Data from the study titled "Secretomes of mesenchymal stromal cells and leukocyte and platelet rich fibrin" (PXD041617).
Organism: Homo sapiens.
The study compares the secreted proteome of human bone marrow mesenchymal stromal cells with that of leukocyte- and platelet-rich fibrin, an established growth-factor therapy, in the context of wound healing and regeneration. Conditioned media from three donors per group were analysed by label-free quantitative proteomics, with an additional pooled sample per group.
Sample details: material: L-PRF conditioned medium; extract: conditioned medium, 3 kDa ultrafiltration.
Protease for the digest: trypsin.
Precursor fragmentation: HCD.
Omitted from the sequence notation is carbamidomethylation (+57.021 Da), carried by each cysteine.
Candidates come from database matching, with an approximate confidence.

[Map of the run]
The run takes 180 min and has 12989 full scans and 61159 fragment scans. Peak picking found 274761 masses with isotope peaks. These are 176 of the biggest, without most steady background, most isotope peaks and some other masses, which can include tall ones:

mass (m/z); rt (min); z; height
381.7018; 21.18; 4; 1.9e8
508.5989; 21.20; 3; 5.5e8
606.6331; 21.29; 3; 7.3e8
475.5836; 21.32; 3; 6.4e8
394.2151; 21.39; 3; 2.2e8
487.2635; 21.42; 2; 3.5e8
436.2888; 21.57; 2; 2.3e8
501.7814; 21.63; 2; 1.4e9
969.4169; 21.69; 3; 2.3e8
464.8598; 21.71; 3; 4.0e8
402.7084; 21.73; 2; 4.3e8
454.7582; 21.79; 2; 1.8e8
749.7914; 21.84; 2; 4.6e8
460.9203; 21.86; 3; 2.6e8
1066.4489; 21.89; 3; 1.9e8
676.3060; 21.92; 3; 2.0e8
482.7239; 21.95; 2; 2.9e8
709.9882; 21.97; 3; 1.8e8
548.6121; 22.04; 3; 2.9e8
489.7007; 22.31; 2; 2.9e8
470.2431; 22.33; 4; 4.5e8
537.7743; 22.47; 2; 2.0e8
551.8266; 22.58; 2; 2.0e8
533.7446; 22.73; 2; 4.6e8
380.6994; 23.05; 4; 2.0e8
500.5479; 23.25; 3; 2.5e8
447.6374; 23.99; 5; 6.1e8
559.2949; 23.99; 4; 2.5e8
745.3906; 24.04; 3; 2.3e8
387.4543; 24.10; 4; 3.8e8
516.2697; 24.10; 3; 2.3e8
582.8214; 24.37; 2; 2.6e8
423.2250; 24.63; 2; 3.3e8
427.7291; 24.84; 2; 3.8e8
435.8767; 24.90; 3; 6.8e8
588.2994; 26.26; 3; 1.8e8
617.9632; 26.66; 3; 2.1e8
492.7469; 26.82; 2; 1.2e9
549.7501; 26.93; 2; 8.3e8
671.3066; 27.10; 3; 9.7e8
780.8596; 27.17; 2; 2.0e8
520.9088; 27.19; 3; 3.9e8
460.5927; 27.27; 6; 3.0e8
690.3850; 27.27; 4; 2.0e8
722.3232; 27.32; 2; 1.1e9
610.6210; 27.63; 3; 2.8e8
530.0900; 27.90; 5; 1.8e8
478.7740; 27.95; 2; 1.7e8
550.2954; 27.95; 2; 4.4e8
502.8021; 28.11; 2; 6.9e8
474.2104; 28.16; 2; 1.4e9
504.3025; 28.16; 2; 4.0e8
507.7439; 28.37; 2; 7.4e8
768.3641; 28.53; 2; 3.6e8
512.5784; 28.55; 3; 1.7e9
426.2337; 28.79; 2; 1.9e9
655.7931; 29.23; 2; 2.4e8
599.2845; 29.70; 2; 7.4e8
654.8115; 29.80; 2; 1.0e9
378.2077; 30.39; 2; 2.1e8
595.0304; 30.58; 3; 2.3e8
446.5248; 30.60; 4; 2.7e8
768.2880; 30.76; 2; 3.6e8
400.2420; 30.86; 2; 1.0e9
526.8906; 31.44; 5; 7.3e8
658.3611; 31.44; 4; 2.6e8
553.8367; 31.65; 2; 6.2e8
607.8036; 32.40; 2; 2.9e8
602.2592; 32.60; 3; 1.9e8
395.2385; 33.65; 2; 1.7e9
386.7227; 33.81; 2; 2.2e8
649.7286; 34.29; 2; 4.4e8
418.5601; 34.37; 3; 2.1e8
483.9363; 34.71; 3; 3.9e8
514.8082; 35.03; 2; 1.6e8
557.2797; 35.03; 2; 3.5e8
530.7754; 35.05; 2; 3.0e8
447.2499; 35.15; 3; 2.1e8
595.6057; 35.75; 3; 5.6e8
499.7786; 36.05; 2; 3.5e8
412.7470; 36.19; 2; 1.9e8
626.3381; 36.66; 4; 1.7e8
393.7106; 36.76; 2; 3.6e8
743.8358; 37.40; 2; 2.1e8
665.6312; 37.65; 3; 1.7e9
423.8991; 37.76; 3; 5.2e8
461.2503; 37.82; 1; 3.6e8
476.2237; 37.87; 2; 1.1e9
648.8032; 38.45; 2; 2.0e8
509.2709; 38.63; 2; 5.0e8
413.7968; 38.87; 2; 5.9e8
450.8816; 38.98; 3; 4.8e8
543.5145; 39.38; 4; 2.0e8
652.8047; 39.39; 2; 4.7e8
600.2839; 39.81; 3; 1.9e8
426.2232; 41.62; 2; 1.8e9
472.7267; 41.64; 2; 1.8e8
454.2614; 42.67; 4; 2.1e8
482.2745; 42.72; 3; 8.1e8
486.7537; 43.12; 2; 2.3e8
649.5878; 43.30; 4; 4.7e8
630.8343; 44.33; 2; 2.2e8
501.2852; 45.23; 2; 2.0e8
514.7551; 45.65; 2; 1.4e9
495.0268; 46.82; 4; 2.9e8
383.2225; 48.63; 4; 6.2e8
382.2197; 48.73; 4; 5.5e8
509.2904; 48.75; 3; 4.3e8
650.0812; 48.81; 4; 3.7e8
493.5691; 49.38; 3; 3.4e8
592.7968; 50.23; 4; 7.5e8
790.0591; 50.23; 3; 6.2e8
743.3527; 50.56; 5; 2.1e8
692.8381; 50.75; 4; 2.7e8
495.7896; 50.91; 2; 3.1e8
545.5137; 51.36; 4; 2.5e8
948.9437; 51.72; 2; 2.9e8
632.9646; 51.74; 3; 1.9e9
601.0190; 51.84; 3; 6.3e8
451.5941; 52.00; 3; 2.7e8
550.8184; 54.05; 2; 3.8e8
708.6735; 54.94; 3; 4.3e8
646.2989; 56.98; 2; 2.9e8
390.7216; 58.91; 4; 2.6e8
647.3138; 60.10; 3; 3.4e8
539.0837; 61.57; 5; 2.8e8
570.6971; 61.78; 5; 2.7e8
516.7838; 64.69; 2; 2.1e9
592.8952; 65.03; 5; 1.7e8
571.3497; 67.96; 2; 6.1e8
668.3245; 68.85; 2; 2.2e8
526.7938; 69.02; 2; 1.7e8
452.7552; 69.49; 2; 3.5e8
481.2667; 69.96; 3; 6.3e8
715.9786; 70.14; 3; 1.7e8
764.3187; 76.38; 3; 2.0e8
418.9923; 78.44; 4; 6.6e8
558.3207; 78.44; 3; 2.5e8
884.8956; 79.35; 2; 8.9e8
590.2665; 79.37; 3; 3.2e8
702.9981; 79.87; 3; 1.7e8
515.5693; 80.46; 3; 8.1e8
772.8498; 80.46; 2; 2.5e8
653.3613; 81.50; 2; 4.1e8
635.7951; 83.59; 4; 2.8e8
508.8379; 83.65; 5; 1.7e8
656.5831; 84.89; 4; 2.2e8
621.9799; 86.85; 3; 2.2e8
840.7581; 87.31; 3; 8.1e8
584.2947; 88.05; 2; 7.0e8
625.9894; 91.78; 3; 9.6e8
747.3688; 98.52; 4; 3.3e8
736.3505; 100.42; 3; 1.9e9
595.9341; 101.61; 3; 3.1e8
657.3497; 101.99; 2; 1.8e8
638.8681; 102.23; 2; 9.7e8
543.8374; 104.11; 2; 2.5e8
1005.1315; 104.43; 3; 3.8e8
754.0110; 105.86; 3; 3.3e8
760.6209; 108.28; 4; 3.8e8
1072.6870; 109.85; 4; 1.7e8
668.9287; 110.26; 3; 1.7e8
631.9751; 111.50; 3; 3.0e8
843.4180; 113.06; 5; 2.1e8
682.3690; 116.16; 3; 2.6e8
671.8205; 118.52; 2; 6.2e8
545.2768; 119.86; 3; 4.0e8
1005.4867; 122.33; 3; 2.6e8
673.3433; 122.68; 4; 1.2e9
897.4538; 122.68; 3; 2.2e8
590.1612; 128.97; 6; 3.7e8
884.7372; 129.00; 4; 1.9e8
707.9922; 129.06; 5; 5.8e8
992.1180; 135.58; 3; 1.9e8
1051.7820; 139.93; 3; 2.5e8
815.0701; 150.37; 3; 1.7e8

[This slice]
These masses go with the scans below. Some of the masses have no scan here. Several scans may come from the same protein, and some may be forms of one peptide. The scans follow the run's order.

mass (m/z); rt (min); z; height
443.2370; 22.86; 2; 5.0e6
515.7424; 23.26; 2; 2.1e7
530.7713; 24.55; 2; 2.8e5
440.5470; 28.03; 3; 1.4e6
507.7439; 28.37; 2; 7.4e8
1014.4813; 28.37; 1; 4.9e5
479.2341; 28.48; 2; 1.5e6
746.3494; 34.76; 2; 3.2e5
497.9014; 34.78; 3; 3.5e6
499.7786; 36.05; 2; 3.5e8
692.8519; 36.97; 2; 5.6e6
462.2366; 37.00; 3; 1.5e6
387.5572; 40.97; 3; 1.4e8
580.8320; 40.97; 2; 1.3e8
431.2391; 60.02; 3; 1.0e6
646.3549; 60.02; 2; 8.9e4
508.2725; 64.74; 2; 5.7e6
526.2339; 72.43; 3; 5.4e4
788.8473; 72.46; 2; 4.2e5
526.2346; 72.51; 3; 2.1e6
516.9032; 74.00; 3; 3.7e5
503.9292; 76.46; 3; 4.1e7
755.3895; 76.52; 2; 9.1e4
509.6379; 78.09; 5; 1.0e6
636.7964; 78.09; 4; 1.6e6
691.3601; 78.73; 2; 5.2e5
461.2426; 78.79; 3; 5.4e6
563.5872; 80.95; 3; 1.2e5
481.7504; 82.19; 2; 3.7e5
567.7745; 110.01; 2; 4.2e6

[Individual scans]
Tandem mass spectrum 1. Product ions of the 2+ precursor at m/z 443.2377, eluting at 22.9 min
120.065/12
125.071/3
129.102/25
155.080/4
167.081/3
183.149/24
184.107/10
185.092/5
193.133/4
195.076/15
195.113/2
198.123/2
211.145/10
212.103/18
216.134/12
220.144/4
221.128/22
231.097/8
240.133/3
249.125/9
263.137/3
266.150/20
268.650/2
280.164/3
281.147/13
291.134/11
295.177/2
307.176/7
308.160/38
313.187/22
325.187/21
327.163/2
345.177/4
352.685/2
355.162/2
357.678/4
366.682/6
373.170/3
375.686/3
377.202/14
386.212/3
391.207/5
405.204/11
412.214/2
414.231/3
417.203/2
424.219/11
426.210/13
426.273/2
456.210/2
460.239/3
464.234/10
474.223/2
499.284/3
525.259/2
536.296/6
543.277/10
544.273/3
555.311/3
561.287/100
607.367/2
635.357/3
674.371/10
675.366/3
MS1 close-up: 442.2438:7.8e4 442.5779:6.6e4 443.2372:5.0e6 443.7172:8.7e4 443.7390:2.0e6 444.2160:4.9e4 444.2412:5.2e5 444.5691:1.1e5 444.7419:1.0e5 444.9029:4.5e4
Fragment assignments: 120.065 y1+, 377.202 y3+, 464.234 y4+, 561.287 y5+, 281.147 y5++, 674.371 y6+, 386.212 y7++, 212.103 b2+, 325.187 b3+, 231.097 y2-H2O+, 543.277 y5-H2O+, 195.076 b2-NH3+, 307.176 b3-H2O+, 308.160 b3-NH3+, 184.107 a2+, 167.081 internal PS-H2O, 183.149 internal PL-CO, 185.092 internal PS, 198.123 internal SK-H2O, 211.145 internal PL, 216.134 internal SK, 295.177 internal PSK-H2O, 313.187 internal PSK, 327.163 internal SKE-H2O, 345.177 internal SKE, 426.273 internal LPSK
Sequence: NPLPSKET
Conf.: very high, 99%
Source protein: Thymosin beta-4 (TMSB4X, P62328)

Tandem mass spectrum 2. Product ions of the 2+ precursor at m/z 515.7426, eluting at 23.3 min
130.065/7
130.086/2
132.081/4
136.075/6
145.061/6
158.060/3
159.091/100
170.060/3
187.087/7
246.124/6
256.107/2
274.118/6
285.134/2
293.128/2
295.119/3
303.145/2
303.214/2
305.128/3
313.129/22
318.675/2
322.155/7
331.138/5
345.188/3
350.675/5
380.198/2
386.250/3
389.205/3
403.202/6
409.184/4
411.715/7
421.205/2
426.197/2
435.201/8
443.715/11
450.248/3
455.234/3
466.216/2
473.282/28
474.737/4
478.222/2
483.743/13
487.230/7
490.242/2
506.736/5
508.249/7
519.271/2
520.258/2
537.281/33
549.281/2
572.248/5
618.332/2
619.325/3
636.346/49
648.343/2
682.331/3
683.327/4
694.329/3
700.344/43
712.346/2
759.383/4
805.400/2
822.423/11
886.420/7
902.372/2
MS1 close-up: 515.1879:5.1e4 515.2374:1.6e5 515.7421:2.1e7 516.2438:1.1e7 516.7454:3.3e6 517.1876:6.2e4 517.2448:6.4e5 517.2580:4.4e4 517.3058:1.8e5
Fragment assignments: 303.214 y2+, 450.248 y3+, 537.281 y4+, 700.344 y5+, 350.675 y5++, 886.420 y6+, 443.715 y6++, 487.230 y7++, 145.061 b2+, 331.138 b3+, 130.086 y1-NH3+, 386.250 y3-CH4SO+, 473.282 y4-CH4SO+, 519.271 y4-H2O+, 520.258 y4-NH3+, 636.346 y5-CH4SO+, 682.331 y5-H2O+, 318.675 y5-CH4SO++, 822.423 y6-CH4SO+, 411.715 y6-CH4SO++, 435.201 y6-NH3++, 455.234 y7-CH4SO++, 478.222 y7-H2O++, 313.129 b3-H2O+, 303.145 a3+, 483.743 p-CH4SO++, 506.736 p-H2O++, 246.124 internal SW-CO, 256.107 internal SW-H2O, 274.118 internal SW, 136.075 Imm-Y, 159.091 Imm-W
Sequence: GSWYSM(ox)RK
Conf.: very high, 99%
Source protein: Fibrinogen beta chain (FGB, P02675)

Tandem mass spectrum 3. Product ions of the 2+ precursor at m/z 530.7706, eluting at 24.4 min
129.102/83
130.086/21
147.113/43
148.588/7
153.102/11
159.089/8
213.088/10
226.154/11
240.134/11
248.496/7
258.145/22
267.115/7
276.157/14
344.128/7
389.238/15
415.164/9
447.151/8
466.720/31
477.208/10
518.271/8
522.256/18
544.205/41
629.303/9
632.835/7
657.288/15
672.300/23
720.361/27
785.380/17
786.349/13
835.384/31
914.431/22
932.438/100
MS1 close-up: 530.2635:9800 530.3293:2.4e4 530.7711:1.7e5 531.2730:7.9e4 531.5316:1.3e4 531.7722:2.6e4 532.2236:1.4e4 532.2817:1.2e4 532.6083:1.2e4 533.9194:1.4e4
Fragment assignments: 147.113 y1+, 276.157 y2+, 389.238 y3+, 720.361 y6+, 835.384 y7+, 932.438 y8+, 466.720 y8++, 226.154 b2+, 672.300 b6+, 785.380 b7+, 914.431 b8+, 129.102 y1-H2O+, 130.086 y1-NH3+, 258.145 y2-H2O+, 522.256 p-NH3++, 213.088 internal PD, 344.128 internal PDM, 415.164 internal PDMA, 447.151 internal DMAE, 544.205 internal PDMAE, 657.288 internal PDMAEI
Sequence: KPDMAEIEK
Conf.: very high, 99%
Source protein: Thymosin beta-4 (TMSB4X, P62328)

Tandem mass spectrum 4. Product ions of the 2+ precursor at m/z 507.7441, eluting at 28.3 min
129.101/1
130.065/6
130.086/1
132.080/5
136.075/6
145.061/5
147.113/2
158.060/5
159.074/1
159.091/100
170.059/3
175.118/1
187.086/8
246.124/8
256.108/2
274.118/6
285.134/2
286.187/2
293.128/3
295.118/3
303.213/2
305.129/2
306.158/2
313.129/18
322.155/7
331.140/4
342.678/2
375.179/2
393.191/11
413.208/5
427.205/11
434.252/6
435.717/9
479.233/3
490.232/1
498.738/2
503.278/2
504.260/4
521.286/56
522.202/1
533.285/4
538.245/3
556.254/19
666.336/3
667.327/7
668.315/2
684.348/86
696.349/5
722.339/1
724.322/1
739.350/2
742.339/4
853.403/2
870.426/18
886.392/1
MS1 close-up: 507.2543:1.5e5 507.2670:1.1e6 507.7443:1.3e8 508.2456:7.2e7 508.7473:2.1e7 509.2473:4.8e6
Compared with scan 2, the neutral mass is about 16.00 Da lighter. Recurring here: that scan's b2+, b3+ and y2+. Moved by the same mass, divided by the ion's charge: that scan's y3+ to 434.252, y4+ to 521.286, y5+ to 684.348, y5++ to 342.678, y6+ to 870.426.
Fragment assignments: 147.113 y1+, 303.213 y2+, 434.252 y3+, 521.286 y4+, 684.348 y5+, 342.678 y5++, 870.426 y6+, 435.717 y6++, 479.233 y7++, 145.061 b2+, 331.140 b3+, 129.101 y1-H2O+, 130.086 y1-NH3+, 286.187 y2-NH3+, 503.278 y4-H2O+, 504.260 y4-NH3+, 666.336 y5-H2O+, 667.327 y5-NH3+, 853.403 y6-NH3+, 427.205 y6-NH3++, 313.129 b3-H2O+, 498.738 p-H2O++, 246.124 internal SW-CO, 256.108 internal SW-H2O, 274.118 internal SW, 375.179 internal SMR, 538.245 internal YSMR, 136.075 Imm-Y, 159.091 Imm-W
Sequence: GSWYSMRK
Conf.: very high, 99%
Source protein: Fibrinogen beta chain (FGB, P02675)

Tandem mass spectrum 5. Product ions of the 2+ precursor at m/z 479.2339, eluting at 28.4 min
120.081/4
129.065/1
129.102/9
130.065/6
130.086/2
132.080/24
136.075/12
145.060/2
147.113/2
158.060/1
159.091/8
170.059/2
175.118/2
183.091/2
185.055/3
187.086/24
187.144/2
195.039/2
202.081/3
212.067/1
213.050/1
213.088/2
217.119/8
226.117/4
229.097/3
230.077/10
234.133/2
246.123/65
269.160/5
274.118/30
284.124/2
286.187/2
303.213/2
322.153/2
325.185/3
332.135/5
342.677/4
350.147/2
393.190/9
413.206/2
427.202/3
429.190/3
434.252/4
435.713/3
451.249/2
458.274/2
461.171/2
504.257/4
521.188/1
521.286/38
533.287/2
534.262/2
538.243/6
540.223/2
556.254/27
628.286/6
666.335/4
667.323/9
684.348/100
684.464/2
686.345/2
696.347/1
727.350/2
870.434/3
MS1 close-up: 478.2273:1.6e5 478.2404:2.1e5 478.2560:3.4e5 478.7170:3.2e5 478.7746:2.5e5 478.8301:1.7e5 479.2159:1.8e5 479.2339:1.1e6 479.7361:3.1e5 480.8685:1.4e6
Relative to scan 4, this peptide measures about 57.02 Da lighter. Recurring here: that scan's y1+, y2+, y3+, y4+, y5+, y5++, y6+ and y6++. Moved by the same mass: scan 4's b3+ to 274.118 (b2+ here).
Fragment assignments: 147.113 y1+, 303.213 y2+, 434.252 y3+, 521.286 y4+, 684.348 y5+, 342.677 y5++, 870.434 y6+, 435.713 y6++, 274.118 b2+, 129.102 y1-H2O+, 130.086 y1-NH3+, 286.187 y2-NH3+, 504.257 y4-NH3+, 666.335 y5-H2O+, 667.323 y5-NH3+, 427.202 y6-NH3++, 246.123 a2+, 322.153 internal WY-CO, 350.147 internal WY, 538.243 internal YSMR, 136.075 Imm-Y, 159.091 Imm-W
Sequence: SWYSMRK
Conf.: very high, 99%
Source protein: Fibrinogen beta chain (FGB, P02675)

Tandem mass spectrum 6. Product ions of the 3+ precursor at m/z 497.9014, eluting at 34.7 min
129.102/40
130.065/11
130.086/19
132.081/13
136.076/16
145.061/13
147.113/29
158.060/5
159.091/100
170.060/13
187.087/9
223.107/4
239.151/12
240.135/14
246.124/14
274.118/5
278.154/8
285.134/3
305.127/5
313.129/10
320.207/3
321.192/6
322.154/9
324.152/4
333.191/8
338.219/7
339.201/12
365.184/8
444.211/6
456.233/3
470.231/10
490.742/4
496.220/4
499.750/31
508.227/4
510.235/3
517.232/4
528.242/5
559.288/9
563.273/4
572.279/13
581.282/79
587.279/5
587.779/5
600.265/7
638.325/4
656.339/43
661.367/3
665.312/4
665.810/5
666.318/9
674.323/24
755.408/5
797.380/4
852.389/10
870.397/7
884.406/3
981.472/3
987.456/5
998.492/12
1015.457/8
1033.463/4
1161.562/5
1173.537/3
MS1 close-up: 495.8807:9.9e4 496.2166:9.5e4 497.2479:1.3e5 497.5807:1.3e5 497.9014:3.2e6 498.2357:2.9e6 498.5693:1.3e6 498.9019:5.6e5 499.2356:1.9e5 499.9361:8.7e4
Compared with scan 4, this peptide measures about 477.21 Da heavier. Recurring here: scan 4's b2+ and y1+. Moved by the same mass, divided by the ion's charge: that scan's y4+ to 998.492 (y8+ here), y5+ to 1161.562 (y9+ here), y5++ to 581.282 (y9++ here), y6++ to 674.323 (y10++ here).
Fragment assignments: 147.113 y1+, 278.154 y2+, 365.184 y3+, 496.220 y4+, 456.233 y7++, 998.492 y8+, 499.750 y8++, 1161.562 y9+, 581.282 y9++, 674.323 y10++, 145.061 b2+, 129.102 y1-H2O+, 130.086 y1-NH3+, 981.472 y8-NH3+, 490.742 y8-H2O++, 572.279 y9-H2O++, 665.312 y10-H2O++, 665.810 y10-NH3++, 313.129 b3-H2O+, 246.124 internal SW-CO, 274.118 internal SW, 136.076 Imm-Y, 159.091 Imm-W
Sequence: GSWYSMRKMSMK
Conf.: very high, 99%
Source protein: Fibrinogen beta chain (FGB, P02675)

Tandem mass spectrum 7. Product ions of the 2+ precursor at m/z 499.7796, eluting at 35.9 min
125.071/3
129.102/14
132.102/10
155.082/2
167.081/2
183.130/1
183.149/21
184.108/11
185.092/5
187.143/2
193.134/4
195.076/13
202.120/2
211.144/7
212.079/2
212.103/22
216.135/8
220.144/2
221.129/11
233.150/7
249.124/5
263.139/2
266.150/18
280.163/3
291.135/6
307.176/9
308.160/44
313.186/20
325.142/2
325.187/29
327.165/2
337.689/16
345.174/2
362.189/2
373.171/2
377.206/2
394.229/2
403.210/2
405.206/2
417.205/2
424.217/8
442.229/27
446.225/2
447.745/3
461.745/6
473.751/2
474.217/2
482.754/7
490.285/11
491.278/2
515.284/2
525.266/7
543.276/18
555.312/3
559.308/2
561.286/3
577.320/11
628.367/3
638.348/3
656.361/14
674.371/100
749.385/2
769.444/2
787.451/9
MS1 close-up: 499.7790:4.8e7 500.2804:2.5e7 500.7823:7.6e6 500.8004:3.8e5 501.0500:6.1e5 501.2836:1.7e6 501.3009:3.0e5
Compared with scan 1, the neutral mass is about 113.08 Da heavier. Shared peaks include scan 1's b2+ and b3+. Shifted by that mass, divided by the ion's charge: scan 1's y1+ to 233.150 (y2+ here), y3+ to 490.285 (y4+ here), y4+ to 577.320 (y5+ here), y5+ to 674.371 (y6+ here), y5++ to 337.689 (y6++ here).
Fragment assignments: 132.102 y1+, 233.150 y2+, 362.189 y3+, 490.285 y4+, 577.320 y5+, 674.371 y6+, 337.689 y6++, 787.451 y7+, 394.229 y7++, 212.103 b2+, 325.187 b3+, 559.308 y5-H2O+, 280.163 y5-H2O++, 656.361 y6-H2O+, 769.444 y7-H2O+, 195.076 b2-NH3+, 307.176 b3-H2O+, 308.160 b3-NH3+, 405.206 b4-NH3+, 749.385 b7-NH3+, 184.108 a2+, 167.081 internal PS-H2O, 183.149 internal PL-CO, 185.092 internal PS, 211.144 internal PL, 216.135 internal SK, 313.186 internal PSK, 327.165 internal SKE-H2O, 345.174 internal SKE, 442.229 internal PSKE, 446.225 internal SKET, 543.276 internal PSKET
Sequence: NPLPSKETI
Conf.: very high, 99%
Source protein: Thymosin beta-4 (TMSB4X, P62328)

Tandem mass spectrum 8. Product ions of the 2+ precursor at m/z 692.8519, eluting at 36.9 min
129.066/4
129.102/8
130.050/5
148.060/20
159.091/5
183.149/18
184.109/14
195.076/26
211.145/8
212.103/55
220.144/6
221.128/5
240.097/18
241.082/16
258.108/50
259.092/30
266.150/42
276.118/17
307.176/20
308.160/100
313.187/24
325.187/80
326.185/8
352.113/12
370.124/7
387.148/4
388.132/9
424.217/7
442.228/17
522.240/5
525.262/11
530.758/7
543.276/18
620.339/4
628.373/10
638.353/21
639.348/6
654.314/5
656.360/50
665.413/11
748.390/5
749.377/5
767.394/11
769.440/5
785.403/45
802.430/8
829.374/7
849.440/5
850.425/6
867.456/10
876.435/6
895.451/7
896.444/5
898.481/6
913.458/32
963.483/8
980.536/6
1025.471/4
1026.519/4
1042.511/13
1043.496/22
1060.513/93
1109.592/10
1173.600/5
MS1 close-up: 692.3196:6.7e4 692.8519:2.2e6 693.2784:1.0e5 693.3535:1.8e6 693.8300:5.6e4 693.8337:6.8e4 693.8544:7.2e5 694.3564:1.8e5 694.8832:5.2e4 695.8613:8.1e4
Compared with scan 7, the neutral mass is about 386.14 Da heavier. The peaks in common include that scan's b2+ and b3+. Moved by the same mass, divided by the ion's charge: scan 7's y4+ to 876.435 (y7+ here), y6+ to 1060.513 (y9+ here), y6++ to 530.758 (y9++ here), y7+ to 1173.600 (y10+ here).
Fragment assignments: 148.060 y1+, 276.118 y2+, 876.435 y7+, 1060.513 y9+, 530.758 y9++, 1173.600 y10+, 212.103 b2+, 325.187 b3+, 867.456 b8+, 980.536 b9+, 1109.592 b10+, 130.050 y1-H2O+, 258.108 y2-H2O+, 259.092 y2-NH3+, 387.148 y3-H2O+, 388.132 y3-NH3+, 1042.511 y9-H2O+, 1043.496 y9-NH3+, 195.076 b2-NH3+, 307.176 b3-H2O+, 308.160 b3-NH3+, 620.339 b6-NH3+, 749.377 b7-NH3+, 849.440 b8-H2O+, 850.425 b8-NH3+, 184.109 a2+, 183.149 internal PL-CO, 211.145 internal PL, 313.187 internal PSK, 442.228 internal PSKE, 543.276 internal PSKET, 656.360 internal PSKETI
Sequence: NPLPSKETIEQE
Conf.: very high, 99%
Source protein: Thymosin beta-4 (TMSB4X, P62328)

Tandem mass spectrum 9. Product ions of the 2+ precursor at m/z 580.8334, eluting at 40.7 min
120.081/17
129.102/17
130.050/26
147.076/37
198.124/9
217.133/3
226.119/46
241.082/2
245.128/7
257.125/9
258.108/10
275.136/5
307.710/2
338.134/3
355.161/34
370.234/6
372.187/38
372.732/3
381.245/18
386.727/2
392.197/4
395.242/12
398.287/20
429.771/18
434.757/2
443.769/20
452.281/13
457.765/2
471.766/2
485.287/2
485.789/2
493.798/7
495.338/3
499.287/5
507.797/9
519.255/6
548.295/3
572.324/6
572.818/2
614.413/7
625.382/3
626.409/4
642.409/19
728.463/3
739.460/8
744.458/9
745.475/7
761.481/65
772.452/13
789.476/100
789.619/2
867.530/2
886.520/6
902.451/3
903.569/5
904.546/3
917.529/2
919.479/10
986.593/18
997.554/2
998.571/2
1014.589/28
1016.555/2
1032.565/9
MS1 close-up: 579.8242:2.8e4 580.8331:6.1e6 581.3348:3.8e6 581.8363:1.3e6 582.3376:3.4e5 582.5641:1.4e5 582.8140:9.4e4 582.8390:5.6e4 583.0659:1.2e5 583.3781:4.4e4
Fragment assignments: 147.076 y1+, 275.136 y2+, 372.187 y3+, 519.255 y4+, 919.479 y7+, 1032.565 y8+, 398.287 b3+, 495.338 b4+, 642.409 b5+, 789.476 b6+, 395.242 b6++, 443.769 b7++, 1014.589 b8+, 507.797 b8++, 130.050 y1-NH3+, 257.125 y2-H2O+, 258.108 y2-NH3+, 355.161 y3-NH3+, 902.451 y7-NH3+, 625.382 b5-NH3+, 772.452 b6-NH3+, 386.727 b6-NH3++, 997.554 b8-NH3+, 499.287 b8-NH3++, 614.413 a5+, 761.481 a6+, 986.593 a8+, 572.324 p-NH3++, 198.124 internal PQ-CO, 217.133 internal PF-CO, 226.119 internal PQ, 245.128 internal PF, 392.197 internal PFF, 548.295 internal RPFF, 120.081 Imm-F
Sequence: KIRPFFPQQ
Conf.: very high, 99%
Source protein: Fibrinogen beta chain (FGB, P02675)

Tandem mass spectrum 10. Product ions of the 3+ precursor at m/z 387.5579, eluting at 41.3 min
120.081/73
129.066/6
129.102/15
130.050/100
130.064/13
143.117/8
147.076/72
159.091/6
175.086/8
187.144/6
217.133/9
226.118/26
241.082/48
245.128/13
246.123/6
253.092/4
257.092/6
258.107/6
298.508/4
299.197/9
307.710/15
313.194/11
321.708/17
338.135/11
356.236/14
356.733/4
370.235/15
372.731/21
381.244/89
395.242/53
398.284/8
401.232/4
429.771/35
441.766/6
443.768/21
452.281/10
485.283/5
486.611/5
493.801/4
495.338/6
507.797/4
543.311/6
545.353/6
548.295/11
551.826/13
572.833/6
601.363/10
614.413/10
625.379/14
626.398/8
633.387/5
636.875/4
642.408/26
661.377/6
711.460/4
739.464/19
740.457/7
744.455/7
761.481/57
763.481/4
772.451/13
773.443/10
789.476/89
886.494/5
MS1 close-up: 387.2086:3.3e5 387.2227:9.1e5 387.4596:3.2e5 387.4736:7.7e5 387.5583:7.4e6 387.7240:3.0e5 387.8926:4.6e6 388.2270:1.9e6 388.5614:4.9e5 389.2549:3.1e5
Same neutral mass as scan 9, at another charge. Recurring here: that scan's b3+, b4+, b5+, b6+, b6++, b7++, b8++ and y1+.
Fragment assignments: 147.076 y1+, 398.284 b3+, 495.338 b4+, 642.408 b5+, 321.708 b5++, 789.476 b6+, 395.242 b6++, 443.768 b7++, 507.797 b8++, 129.066 y1-H2O+, 130.050 y1-NH3+, 258.107 y2-NH3+, 625.379 b5-NH3+, 313.194 b5-NH3++, 772.451 b6-NH3+, 614.413 a5+, 761.481 a6+, 217.133 internal PF-CO, 226.118 internal PQ, 245.128 internal PF, 548.295 internal RPFF, 120.081 Imm-F
Sequence: KIRPFFPQQ
Conf.: very high, 99%
Source protein: Fibrinogen beta chain (FGB, P02675)

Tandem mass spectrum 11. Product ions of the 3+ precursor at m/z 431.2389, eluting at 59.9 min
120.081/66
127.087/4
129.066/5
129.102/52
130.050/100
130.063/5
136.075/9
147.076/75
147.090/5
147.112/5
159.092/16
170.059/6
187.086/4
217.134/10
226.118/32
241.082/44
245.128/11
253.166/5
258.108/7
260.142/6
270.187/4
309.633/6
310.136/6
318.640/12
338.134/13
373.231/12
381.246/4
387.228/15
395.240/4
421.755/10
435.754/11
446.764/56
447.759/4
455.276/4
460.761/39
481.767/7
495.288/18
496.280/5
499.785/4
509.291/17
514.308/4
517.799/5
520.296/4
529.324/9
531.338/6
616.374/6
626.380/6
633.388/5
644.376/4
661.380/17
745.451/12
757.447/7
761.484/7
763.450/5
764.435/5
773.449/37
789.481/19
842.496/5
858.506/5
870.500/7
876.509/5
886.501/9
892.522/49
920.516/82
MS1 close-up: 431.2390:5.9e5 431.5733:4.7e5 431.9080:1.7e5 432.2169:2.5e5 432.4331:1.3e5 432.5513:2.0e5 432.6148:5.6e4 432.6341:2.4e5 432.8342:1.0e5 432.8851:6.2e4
Compared with scan 9, this peptide measures about 131.04 Da heavier. The peaks in common include scan 9's y1+. Shifted by that mass, divided by the ion's charge: that scan's b3+ to 529.324 (b4+ here), b4+ to 626.380 (b5+ here), b5+ to 773.449 (b6+ here), b6+ to 920.516 (b7+ here), b6++ to 460.761 (b7++ here).
Fragment assignments: 147.076 y1+, 260.142 b2+, 373.231 b3+, 529.324 b4+, 626.380 b5+, 773.449 b6+, 387.228 b6++, 920.516 b7+, 460.761 b7++, 509.291 b8++, 129.066 y1-H2O+, 130.050 y1-NH3+, 258.108 y2-NH3+, 745.451 a6+, 892.522 a7+, 217.134 internal PF-CO, 226.118 internal PQ, 245.128 internal PF, 120.081 Imm-F
Sequence: MKIRPFFPQQ
Conf.: very high, 99%
Source protein: Fibrinogen beta chain (FGB, P02675)

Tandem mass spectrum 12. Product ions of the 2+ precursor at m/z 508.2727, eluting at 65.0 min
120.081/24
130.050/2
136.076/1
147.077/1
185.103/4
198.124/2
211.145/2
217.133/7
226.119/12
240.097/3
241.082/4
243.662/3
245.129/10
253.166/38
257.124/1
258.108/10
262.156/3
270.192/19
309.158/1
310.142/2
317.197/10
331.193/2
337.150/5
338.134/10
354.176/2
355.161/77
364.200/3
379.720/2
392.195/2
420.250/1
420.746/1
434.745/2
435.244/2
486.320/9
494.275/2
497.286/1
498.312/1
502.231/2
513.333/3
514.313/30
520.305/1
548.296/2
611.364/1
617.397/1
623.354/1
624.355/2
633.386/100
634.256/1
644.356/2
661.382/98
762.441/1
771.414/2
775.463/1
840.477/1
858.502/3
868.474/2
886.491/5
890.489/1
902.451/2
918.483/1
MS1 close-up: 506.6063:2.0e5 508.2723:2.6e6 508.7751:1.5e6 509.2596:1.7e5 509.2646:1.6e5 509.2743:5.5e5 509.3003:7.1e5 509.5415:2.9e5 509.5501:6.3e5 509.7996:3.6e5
Fragment assignments: 130.050 y1+, 258.108 y2+, 355.161 y3+, 502.231 y4+, 902.451 y7+, 270.192 b2+, 514.313 b4+, 661.382 b5+, 331.193 b5++, 379.720 b6++, 886.491 b7+, 240.097 y2-H2O+, 241.082 y2-NH3+, 337.150 y3-H2O+, 338.134 y3-NH3+, 253.166 b2-NH3+, 497.286 b4-NH3+, 644.356 b5-NH3+, 868.474 b7-H2O+, 434.745 b7-H2O++, 486.320 a4+, 633.386 a5+, 858.502 a7+, 198.124 internal PQ-CO, 217.133 internal PF-CO, 226.119 internal PQ, 245.129 internal PF, 392.195 internal PFF, 548.296 internal RPFF, 120.081 Imm-F
Sequence: IRPFFPQQ(-nh3)
Conf.: low, 50%
Other possibilities: IRPFFPQ(-nh3)Q (very low, 25%)
Source protein: Fibrinogen beta chain (FGB, P02675), if the peptide is right

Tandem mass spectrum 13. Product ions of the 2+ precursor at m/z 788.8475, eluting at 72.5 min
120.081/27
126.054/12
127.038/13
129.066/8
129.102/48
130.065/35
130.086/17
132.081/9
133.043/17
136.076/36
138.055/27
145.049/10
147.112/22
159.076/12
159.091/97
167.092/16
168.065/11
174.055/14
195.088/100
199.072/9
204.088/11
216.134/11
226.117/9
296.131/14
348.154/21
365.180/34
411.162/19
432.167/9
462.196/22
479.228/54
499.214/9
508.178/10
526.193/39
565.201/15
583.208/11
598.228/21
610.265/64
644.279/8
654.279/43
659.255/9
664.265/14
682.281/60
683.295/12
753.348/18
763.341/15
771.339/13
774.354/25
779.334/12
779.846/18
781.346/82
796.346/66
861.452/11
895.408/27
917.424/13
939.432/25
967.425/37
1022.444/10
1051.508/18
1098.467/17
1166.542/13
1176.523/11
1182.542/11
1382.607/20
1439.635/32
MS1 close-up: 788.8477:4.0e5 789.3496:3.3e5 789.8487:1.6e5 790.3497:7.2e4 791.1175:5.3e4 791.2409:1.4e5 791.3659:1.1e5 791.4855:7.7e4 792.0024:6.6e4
Fragment assignments: 147.112 y1+, 365.180 y2+, 479.228 y3+, 610.265 y4+, 796.346 y5+, 895.408 y6+, 1051.508 y8+, 1166.542 y9+, 1382.607 y11+, 1439.635 y12+, 195.088 b2+, 296.131 b3+, 411.162 b4+, 526.193 b5+, 583.208 b6+, 682.281 b7+, 781.346 b8+, 967.425 b9+, 1098.467 b10+, 129.102 y1-H2O+, 130.086 y1-NH3+, 348.154 y2-NH3+, 462.196 y3-NH3+, 683.295 y11-NH3++, 508.178 b5-H2O+, 565.201 b6-H2O+, 664.265 b7-H2O+, 763.341 b8-H2O+, 167.092 a2+, 654.279 a7+, 753.348 a8+, 939.432 a9+, 779.846 p-H2O++, 159.076 internal GT, 432.167 internal WMN, 159.091 Imm-W
Sequence: HGTDDGVVWMNW(diox)K
Conf.: high, 90%
Source protein: Fibrinogen beta chain (FGB, P02675)

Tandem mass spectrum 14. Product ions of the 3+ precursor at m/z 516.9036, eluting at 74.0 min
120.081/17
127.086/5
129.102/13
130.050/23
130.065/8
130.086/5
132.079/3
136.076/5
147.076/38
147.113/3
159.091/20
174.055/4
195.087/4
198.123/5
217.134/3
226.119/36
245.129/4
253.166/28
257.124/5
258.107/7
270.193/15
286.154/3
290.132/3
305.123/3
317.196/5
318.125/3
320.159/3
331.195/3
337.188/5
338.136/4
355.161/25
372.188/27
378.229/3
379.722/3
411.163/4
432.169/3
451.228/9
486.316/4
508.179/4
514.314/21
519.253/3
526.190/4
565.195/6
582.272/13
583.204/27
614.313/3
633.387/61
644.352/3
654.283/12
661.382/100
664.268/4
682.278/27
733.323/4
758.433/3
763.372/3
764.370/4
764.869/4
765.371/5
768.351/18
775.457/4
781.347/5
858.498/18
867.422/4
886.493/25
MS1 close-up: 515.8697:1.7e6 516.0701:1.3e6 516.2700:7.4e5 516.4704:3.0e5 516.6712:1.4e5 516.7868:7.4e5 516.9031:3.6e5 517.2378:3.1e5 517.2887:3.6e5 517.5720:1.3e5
Relative to scan 13, the neutral mass is about 27.99 Da lighter. Recurring here: that scan's b2+, b4+, b5+, b6+, b7+, b8+ and y1+. Moved by the same mass: scan 13's y2+ to 337.188, y3+ to 451.228, y4+ to 582.272, y5+ to 768.351, y6+ to 867.422.
Fragment assignments: 147.113 y1+, 337.188 y2+, 451.228 y3+, 226.119 y3++, 582.272 y4+, 768.351 y5+, 867.422 y6+, 195.087 b2+, 411.163 b4+, 526.190 b5+, 583.204 b6+, 682.278 b7+, 781.347 b8+, 129.102 y1-H2O+, 130.086 y1-NH3+, 320.159 y2-NH3+, 508.179 b5-H2O+, 565.195 b6-H2O+, 664.268 b7-H2O+, 654.283 a7+, 432.169 internal WMN, 159.091 Imm-W
Sequence: HGTDDGVVWMNW(kyn)K
Conf.: high, 90%
Source protein: Fibrinogen beta chain (FGB, P02675)

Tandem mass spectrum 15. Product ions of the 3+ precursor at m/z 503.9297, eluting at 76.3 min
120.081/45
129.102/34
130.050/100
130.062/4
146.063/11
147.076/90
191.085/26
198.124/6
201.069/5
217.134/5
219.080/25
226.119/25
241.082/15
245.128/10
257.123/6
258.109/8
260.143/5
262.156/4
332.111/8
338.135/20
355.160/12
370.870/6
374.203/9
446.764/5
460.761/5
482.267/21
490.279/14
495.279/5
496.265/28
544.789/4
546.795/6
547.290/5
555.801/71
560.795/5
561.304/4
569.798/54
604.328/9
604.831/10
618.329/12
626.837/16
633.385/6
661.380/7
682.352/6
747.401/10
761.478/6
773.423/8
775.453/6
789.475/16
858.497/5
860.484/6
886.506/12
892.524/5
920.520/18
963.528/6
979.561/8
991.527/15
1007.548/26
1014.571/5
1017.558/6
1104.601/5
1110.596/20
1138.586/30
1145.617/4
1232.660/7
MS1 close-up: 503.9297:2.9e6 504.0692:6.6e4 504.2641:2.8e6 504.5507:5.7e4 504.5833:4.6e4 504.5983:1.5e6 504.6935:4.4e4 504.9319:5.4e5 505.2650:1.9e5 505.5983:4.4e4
Compared with scan 11, the neutral mass is about 218.07 Da heavier. The peaks in common include that scan's y1+. Moved by the same mass, divided by the ion's charge: scan 11's b4+ to 747.401 (b6+ here), b6+ to 991.527 (b8+ here), b6++ to 496.265 (b8++ here), b7+ to 1138.586 (b9+ here), b7++ to 569.798 (b9++ here).
Fragment assignments: 147.076 y1+, 219.080 b2+, 747.401 b6+, 374.203 b6++, 991.527 b8+, 496.265 b8++, 1138.586 b9+, 569.798 b9++, 618.329 b10++, 682.352 b11++, 130.050 y1-NH3+, 257.123 y2-H2O+, 258.109 y2-NH3+, 355.160 y3-NH3+, 201.069 b2-H2O+, 332.111 b3-H2O+, 560.795 b9-H2O++, 191.085 a2+, 963.528 a8+, 1110.596 a9+, 198.124 internal PQ-CO, 217.134 internal PF-CO, 226.119 internal PQ, 245.128 internal PF, 260.143 internal MK, 120.081 Imm-F
Sequence: MSMKIRPFFPQQ
Conf.: very high, 99%
Source protein: Fibrinogen beta chain (FGB, P02675)

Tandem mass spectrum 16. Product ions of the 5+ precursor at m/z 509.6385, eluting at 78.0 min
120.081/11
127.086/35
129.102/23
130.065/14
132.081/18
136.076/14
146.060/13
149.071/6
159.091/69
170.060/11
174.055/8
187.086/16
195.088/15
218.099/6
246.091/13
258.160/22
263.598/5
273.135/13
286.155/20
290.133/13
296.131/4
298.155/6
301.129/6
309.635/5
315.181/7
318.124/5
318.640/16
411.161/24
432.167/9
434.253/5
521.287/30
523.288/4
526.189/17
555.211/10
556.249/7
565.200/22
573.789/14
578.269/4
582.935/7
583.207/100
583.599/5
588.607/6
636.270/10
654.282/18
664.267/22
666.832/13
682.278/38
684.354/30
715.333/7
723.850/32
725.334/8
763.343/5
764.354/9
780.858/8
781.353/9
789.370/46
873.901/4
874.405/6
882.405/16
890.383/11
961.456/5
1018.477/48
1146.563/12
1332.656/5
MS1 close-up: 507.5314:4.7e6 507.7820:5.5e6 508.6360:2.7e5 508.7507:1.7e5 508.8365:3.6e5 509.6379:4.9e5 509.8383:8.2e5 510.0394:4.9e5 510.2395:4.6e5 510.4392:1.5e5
Compared with scan 14, the neutral mass is about 995.47 Da heavier. Shared peaks include that scan's b2+, b4+, b5+, b6+, b7+ and b8+. Moved by the same mass, divided by the ion's charge: that scan's y2+ to 1332.656 (y10+ here), y3++ to 723.850 (y11++ here).
Fragment assignments: 434.253 y3+, 521.287 y4+, 684.354 y5+, 961.456 y7+, 1018.477 y8+, 1146.563 y9+, 573.789 y9++, 1332.656 y10+, 666.832 y10++, 723.850 y11++, 789.370 y12++, 882.405 y13++, 588.607 y13+++, 195.088 b2+, 296.131 b3+, 411.161 b4+, 526.189 b5+, 263.598 b5++, 583.207 b6+, 682.278 b7+, 781.353 b8+, 129.102 y1-H2O+, 715.333 y11-NH3++, 780.858 y12-NH3++, 873.901 y13-NH3++, 565.200 b6-H2O+, 664.267 b7-H2O+, 763.343 b8-H2O+, 555.211 a6+, 654.282 a7+, 246.091 internal MN, 258.160 internal VW-CO, 273.135 internal NW-CO, 286.155 internal VW, 290.133 internal WM-CO, 301.129 internal NW, 315.181 internal WK, 318.124 internal WM, 432.167 internal WMN, 136.076 Imm-Y, 159.091 Imm-W, 874.405 y13-NH3++ isotope
Sequence: HGTDDGVVWMNWKGSW(kyn)YSMRK
Conf.: high, 90%
Source protein: Fibrinogen beta chain (FGB, P02675)

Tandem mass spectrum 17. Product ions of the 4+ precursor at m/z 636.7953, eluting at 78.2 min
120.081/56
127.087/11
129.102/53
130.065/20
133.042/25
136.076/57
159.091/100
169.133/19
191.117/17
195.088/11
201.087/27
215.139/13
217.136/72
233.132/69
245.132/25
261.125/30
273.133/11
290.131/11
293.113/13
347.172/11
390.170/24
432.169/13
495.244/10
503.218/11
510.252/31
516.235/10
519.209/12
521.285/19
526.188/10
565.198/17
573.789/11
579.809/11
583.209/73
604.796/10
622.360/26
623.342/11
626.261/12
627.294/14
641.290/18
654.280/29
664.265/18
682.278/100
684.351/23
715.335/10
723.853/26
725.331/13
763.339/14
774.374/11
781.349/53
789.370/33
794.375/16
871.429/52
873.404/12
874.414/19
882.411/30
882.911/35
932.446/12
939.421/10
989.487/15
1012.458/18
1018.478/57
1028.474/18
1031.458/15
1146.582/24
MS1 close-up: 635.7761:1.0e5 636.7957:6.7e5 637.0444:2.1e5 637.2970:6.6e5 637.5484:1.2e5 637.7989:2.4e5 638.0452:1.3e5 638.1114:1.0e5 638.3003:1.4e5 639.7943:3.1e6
The same neutral mass as scan 16, in a different charge state and at about the same time. The peaks in common include that scan's y4+, y5+, y8+, y9+, y9++, y11++, y12++ and y13++.
Fragment assignments: 521.285 y4+, 684.351 y5+, 874.414 y6+, 1018.478 y8+, 1146.582 y9+, 573.789 y9++, 723.853 y11++, 789.370 y12++, 882.411 y13++, 195.088 b2+, 526.188 b5+, 583.209 b6+, 682.278 b7+, 781.349 b8+, 129.102 y1-H2O+, 715.335 y11-NH3++, 873.404 y13-H2O++, 565.198 b6-H2O+, 664.265 b7-H2O+, 763.339 b8-H2O+, 654.280 a7+, 432.169 internal WMN, 136.076 Imm-Y, 159.091 Imm-W, 882.911 y13++ isotope
Sequence: HGTDDGVVWMNWKGSW(kyn)YSMRK
Conf.: high, 90%
Source protein: Fibrinogen beta chain (FGB, P02675)

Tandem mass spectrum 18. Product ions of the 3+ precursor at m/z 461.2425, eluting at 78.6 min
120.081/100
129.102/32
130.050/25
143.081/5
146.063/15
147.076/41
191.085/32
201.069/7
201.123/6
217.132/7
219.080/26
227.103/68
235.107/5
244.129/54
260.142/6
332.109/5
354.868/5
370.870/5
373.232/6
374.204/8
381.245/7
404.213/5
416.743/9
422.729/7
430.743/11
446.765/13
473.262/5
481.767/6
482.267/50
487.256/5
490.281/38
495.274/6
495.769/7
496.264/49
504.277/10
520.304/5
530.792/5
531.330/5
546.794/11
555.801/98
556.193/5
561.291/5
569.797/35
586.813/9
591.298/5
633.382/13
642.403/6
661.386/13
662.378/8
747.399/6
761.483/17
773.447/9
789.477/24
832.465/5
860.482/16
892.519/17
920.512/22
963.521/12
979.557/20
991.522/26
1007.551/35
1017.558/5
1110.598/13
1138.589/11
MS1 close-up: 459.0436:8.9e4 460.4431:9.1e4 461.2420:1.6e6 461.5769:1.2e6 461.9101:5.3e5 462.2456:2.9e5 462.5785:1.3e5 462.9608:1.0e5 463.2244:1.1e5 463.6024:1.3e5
Relative to scan 15, the neutral mass is about 128.06 Da lighter. Recurring here: scan 15's b2+, b6+, b6++, b8+, b8++, b9+, b9++ and y1+.
Fragment assignments: 147.076 y1+, 244.129 y2+, 219.080 b2+, 591.298 b5+, 747.399 b6+, 374.204 b6++, 422.729 b7++, 991.522 b8+, 496.264 b8++, 1138.589 b9+, 569.797 b9++, 130.050 y1-NH3+, 227.103 y2-NH3+, 201.069 b2-H2O+, 332.109 b3-H2O+, 487.256 b8-H2O++, 561.291 b9-NH3++, 191.085 a2+, 963.521 a8+, 1110.598 a9+, 260.142 internal MK, 120.081 Imm-F
Sequence: MSMKIRPFFPQ
Conf.: very high, 99%
Source protein: Fibrinogen beta chain (FGB, P02675)

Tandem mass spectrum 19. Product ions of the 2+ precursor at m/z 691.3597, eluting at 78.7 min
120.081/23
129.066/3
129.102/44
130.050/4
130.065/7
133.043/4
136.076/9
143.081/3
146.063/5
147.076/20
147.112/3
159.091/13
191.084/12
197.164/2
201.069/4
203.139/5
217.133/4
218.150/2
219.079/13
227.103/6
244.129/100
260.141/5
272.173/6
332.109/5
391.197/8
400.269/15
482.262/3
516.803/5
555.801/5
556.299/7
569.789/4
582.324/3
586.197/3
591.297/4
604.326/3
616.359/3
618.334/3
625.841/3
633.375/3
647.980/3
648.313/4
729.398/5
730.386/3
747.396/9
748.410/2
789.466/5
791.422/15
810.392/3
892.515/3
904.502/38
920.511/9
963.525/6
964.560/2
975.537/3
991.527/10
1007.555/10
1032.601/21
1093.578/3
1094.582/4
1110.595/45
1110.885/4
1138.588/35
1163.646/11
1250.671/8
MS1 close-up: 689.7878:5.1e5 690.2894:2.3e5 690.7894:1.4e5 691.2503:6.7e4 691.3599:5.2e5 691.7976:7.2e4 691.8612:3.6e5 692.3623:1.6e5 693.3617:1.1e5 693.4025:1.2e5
The same neutral mass as scan 18, at another charge and at about the same time. Shared peaks include scan 18's b2+, b5+, b6+, b8+, b9+, b9++, y1+ and y2+.
Fragment assignments: 147.076 y1+, 244.129 y2+, 391.197 y3+, 791.422 y6+, 904.502 y7+, 1032.601 y8+, 516.803 y8++, 1163.646 y9+, 582.324 y9++, 1250.671 y10+, 625.841 y10++, 219.079 b2+, 591.297 b5+, 747.396 b6+, 991.527 b8+, 1138.588 b9+, 569.789 b9++, 618.334 b10++, 129.066 y1-H2O+, 130.050 y1-NH3+, 227.103 y2-NH3+, 201.069 b2-H2O+, 332.109 b3-H2O+, 729.398 b6-H2O+, 730.386 b6-NH3+, 191.084 a2+, 963.525 a8+, 1110.595 a9+, 260.141 internal MK, 120.081 Imm-F
Sequence: MSMKIRPFFPQ
Conf.: very high, 99%
Source protein: Fibrinogen beta chain (FGB, P02675)

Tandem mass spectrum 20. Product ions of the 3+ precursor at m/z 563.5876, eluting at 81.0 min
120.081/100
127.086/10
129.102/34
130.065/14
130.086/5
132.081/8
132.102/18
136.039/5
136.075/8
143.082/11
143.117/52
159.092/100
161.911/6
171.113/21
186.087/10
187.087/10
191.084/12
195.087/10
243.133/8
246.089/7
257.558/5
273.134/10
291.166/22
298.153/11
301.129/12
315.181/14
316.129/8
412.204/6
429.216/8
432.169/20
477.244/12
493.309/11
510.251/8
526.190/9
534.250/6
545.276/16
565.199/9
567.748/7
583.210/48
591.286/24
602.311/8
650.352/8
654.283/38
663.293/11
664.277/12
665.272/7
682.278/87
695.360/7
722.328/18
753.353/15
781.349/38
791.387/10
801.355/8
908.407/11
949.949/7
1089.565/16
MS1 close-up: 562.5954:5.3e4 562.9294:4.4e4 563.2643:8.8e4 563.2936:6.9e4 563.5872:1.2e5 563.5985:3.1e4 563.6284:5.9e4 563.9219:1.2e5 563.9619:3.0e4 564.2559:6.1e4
Relative to scan 13, this peptide measures about 112.06 Da heavier. Shared peaks include that scan's b2+, b5+, b6+, b7+ and b8+. Moved by the same mass: scan 13's y2+ to 477.244 (y4+ here), y3+ to 591.286 (y5+ here), y4+ to 722.328 (y6+ here), y5+ to 908.407 (y7+ here).
Fragment assignments: 291.166 y3+, 477.244 y4+, 591.286 y5+, 722.328 y6+, 908.407 y7+, 195.087 b2+, 526.190 b5+, 583.210 b6+, 682.278 b7+, 781.349 b8+, 565.199 b6-H2O+, 654.283 a7+, 753.353 a8+, 432.169 internal WMN, 159.092 Imm-W
Sequence: HGTDDGVVWMNWKGS
Conf.: very high, 99%
Source protein: Fibrinogen beta chain (FGB, P02675)

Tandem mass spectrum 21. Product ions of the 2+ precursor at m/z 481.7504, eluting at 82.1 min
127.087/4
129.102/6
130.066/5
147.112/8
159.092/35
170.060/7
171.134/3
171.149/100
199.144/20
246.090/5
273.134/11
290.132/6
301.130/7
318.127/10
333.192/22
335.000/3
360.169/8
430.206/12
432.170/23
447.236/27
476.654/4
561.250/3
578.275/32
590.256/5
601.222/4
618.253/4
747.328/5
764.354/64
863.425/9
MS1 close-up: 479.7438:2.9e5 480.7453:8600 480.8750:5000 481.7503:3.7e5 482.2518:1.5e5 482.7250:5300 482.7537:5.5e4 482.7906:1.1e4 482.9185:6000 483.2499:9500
Fragment assignments: 147.112 y1+, 333.192 y2+, 447.236 y3+, 578.275 y4+, 764.354 y5+, 863.425 y6+, 199.144 b2+, 129.102 y1-H2O+, 430.206 y3-NH3+, 561.250 y4-NH3+, 747.328 y5-NH3+, 171.149 a2+, 246.090 internal MN, 273.134 internal NW-CO, 290.132 internal WM-CO, 301.130 internal NW, 318.127 internal WM, 432.170 internal WMN, 618.253 internal WMNW, 159.092 Imm-W
Sequence: VVWMNWK
Conf.: very high, 99%
Source protein: Fibrinogen beta chain (FGB, P02675)

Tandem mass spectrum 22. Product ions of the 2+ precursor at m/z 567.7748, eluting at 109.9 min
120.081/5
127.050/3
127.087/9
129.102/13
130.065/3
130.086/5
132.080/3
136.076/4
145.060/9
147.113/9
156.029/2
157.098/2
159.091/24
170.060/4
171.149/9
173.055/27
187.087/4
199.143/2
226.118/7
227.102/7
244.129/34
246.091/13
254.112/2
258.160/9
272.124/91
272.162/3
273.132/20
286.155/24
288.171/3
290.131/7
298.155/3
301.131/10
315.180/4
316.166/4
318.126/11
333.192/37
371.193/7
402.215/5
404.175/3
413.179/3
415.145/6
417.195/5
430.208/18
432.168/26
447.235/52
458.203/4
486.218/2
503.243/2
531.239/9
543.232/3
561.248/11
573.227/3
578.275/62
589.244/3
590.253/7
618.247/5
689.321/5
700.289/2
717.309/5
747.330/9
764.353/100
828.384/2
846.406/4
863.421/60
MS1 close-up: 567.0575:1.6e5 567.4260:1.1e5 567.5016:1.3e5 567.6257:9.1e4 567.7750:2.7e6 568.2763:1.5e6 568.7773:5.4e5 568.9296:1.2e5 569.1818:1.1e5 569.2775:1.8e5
Relative to scan 21, this peptide measures about 172.05 Da heavier. The peaks in common include scan 21's y1+, y2+, y3+, y4+, y5+ and y6+. Shifted by that mass: that scan's b2+ to 371.193 (b4+ here).
Fragment assignments: 147.113 y1+, 333.192 y2+, 447.235 y3+, 578.275 y4+, 764.353 y5+, 863.421 y6+, 173.055 b2+, 272.124 b3+, 371.193 b4+, 129.102 y1-H2O+, 130.086 y1-NH3+, 315.180 y2-H2O+, 316.166 y2-NH3+, 430.208 y3-NH3+, 561.248 y4-NH3+, 747.330 y5-NH3+, 254.112 b3-H2O+, 145.060 a2+, 244.129 a3+, 157.098 internal GV, 171.149 internal VV-CO, 199.143 internal VV, 246.091 internal MN, 258.160 internal VW-CO, 273.132 internal NW-CO, 286.155 internal VW, 290.131 internal WM-CO, 301.131 internal NW, 318.126 internal WM, 417.195 internal VWM, 432.168 internal WMN, 531.239 internal VWMN, 618.247 internal WMNW, 159.091 Imm-W
Sequence: DGVVWMNWK
Conf.: very high, 99%
Source protein: Fibrinogen beta chain (FGB, P02675)

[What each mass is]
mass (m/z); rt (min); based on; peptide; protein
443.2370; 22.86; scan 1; NPLPSKET; TMSB4X
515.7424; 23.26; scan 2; GSWYSM(ox)RK; FGB
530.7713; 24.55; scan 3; KPDMAEIEK; TMSB4X
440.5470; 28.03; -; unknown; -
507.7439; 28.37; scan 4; GSWYSMRK; FGB
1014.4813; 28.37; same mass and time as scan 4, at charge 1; GSWYSMRK; FGB
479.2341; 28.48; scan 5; SWYSMRK; FGB
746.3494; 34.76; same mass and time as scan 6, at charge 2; GSWYSMRKMSMK; FGB
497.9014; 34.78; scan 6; GSWYSMRKMSMK; FGB
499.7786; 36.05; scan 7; NPLPSKETI; TMSB4X
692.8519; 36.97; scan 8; NPLPSKETIEQE; TMSB4X
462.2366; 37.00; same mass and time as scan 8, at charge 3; NPLPSKETIEQE; TMSB4X
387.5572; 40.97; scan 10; KIRPFFPQQ; FGB
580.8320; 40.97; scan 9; KIRPFFPQQ; FGB
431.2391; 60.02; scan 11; MKIRPFFPQQ; FGB
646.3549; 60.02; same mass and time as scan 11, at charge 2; MKIRPFFPQQ; FGB
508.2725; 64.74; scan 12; IRPFFPQQ(-nh3) (only a guess); FGB, if the peptide is right
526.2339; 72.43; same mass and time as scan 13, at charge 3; HGTDDGVVWMNW(diox)K; FGB
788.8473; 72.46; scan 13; HGTDDGVVWMNW(diox)K; FGB
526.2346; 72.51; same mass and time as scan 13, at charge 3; HGTDDGVVWMNW(diox)K; FGB
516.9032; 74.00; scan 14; HGTDDGVVWMNW(kyn)K; FGB
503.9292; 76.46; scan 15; MSMKIRPFFPQQ; FGB
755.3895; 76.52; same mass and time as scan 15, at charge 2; MSMKIRPFFPQQ; FGB
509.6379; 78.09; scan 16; HGTDDGVVWMNWKGSW(kyn)YSMRK; FGB
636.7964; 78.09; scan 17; HGTDDGVVWMNWKGSW(kyn)YSMRK; FGB
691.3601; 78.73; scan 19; MSMKIRPFFPQ; FGB
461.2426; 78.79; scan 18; MSMKIRPFFPQ; FGB
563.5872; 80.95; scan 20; HGTDDGVVWMNWKGS; FGB
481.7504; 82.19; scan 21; VVWMNWK; FGB
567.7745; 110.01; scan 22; DGVVWMNWK; FGB

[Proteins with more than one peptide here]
- Scans 1, 3, 7 and 8: 4 peptides of Thymosin beta-4 (TMSB4X, P62328). These scans cover residues 4-12 and 27-38 of its 44 residues.
- Scans 2, 4, 5, 6, 9, 10, 11, 13, 14, 15, 16, 17, 18, 19, 20, 21 and 22: 12 peptides of Fibrinogen beta chain (FGB, P02675). These scans cover residues 459-491 of its 491 residues. Scan 12 may belong here too.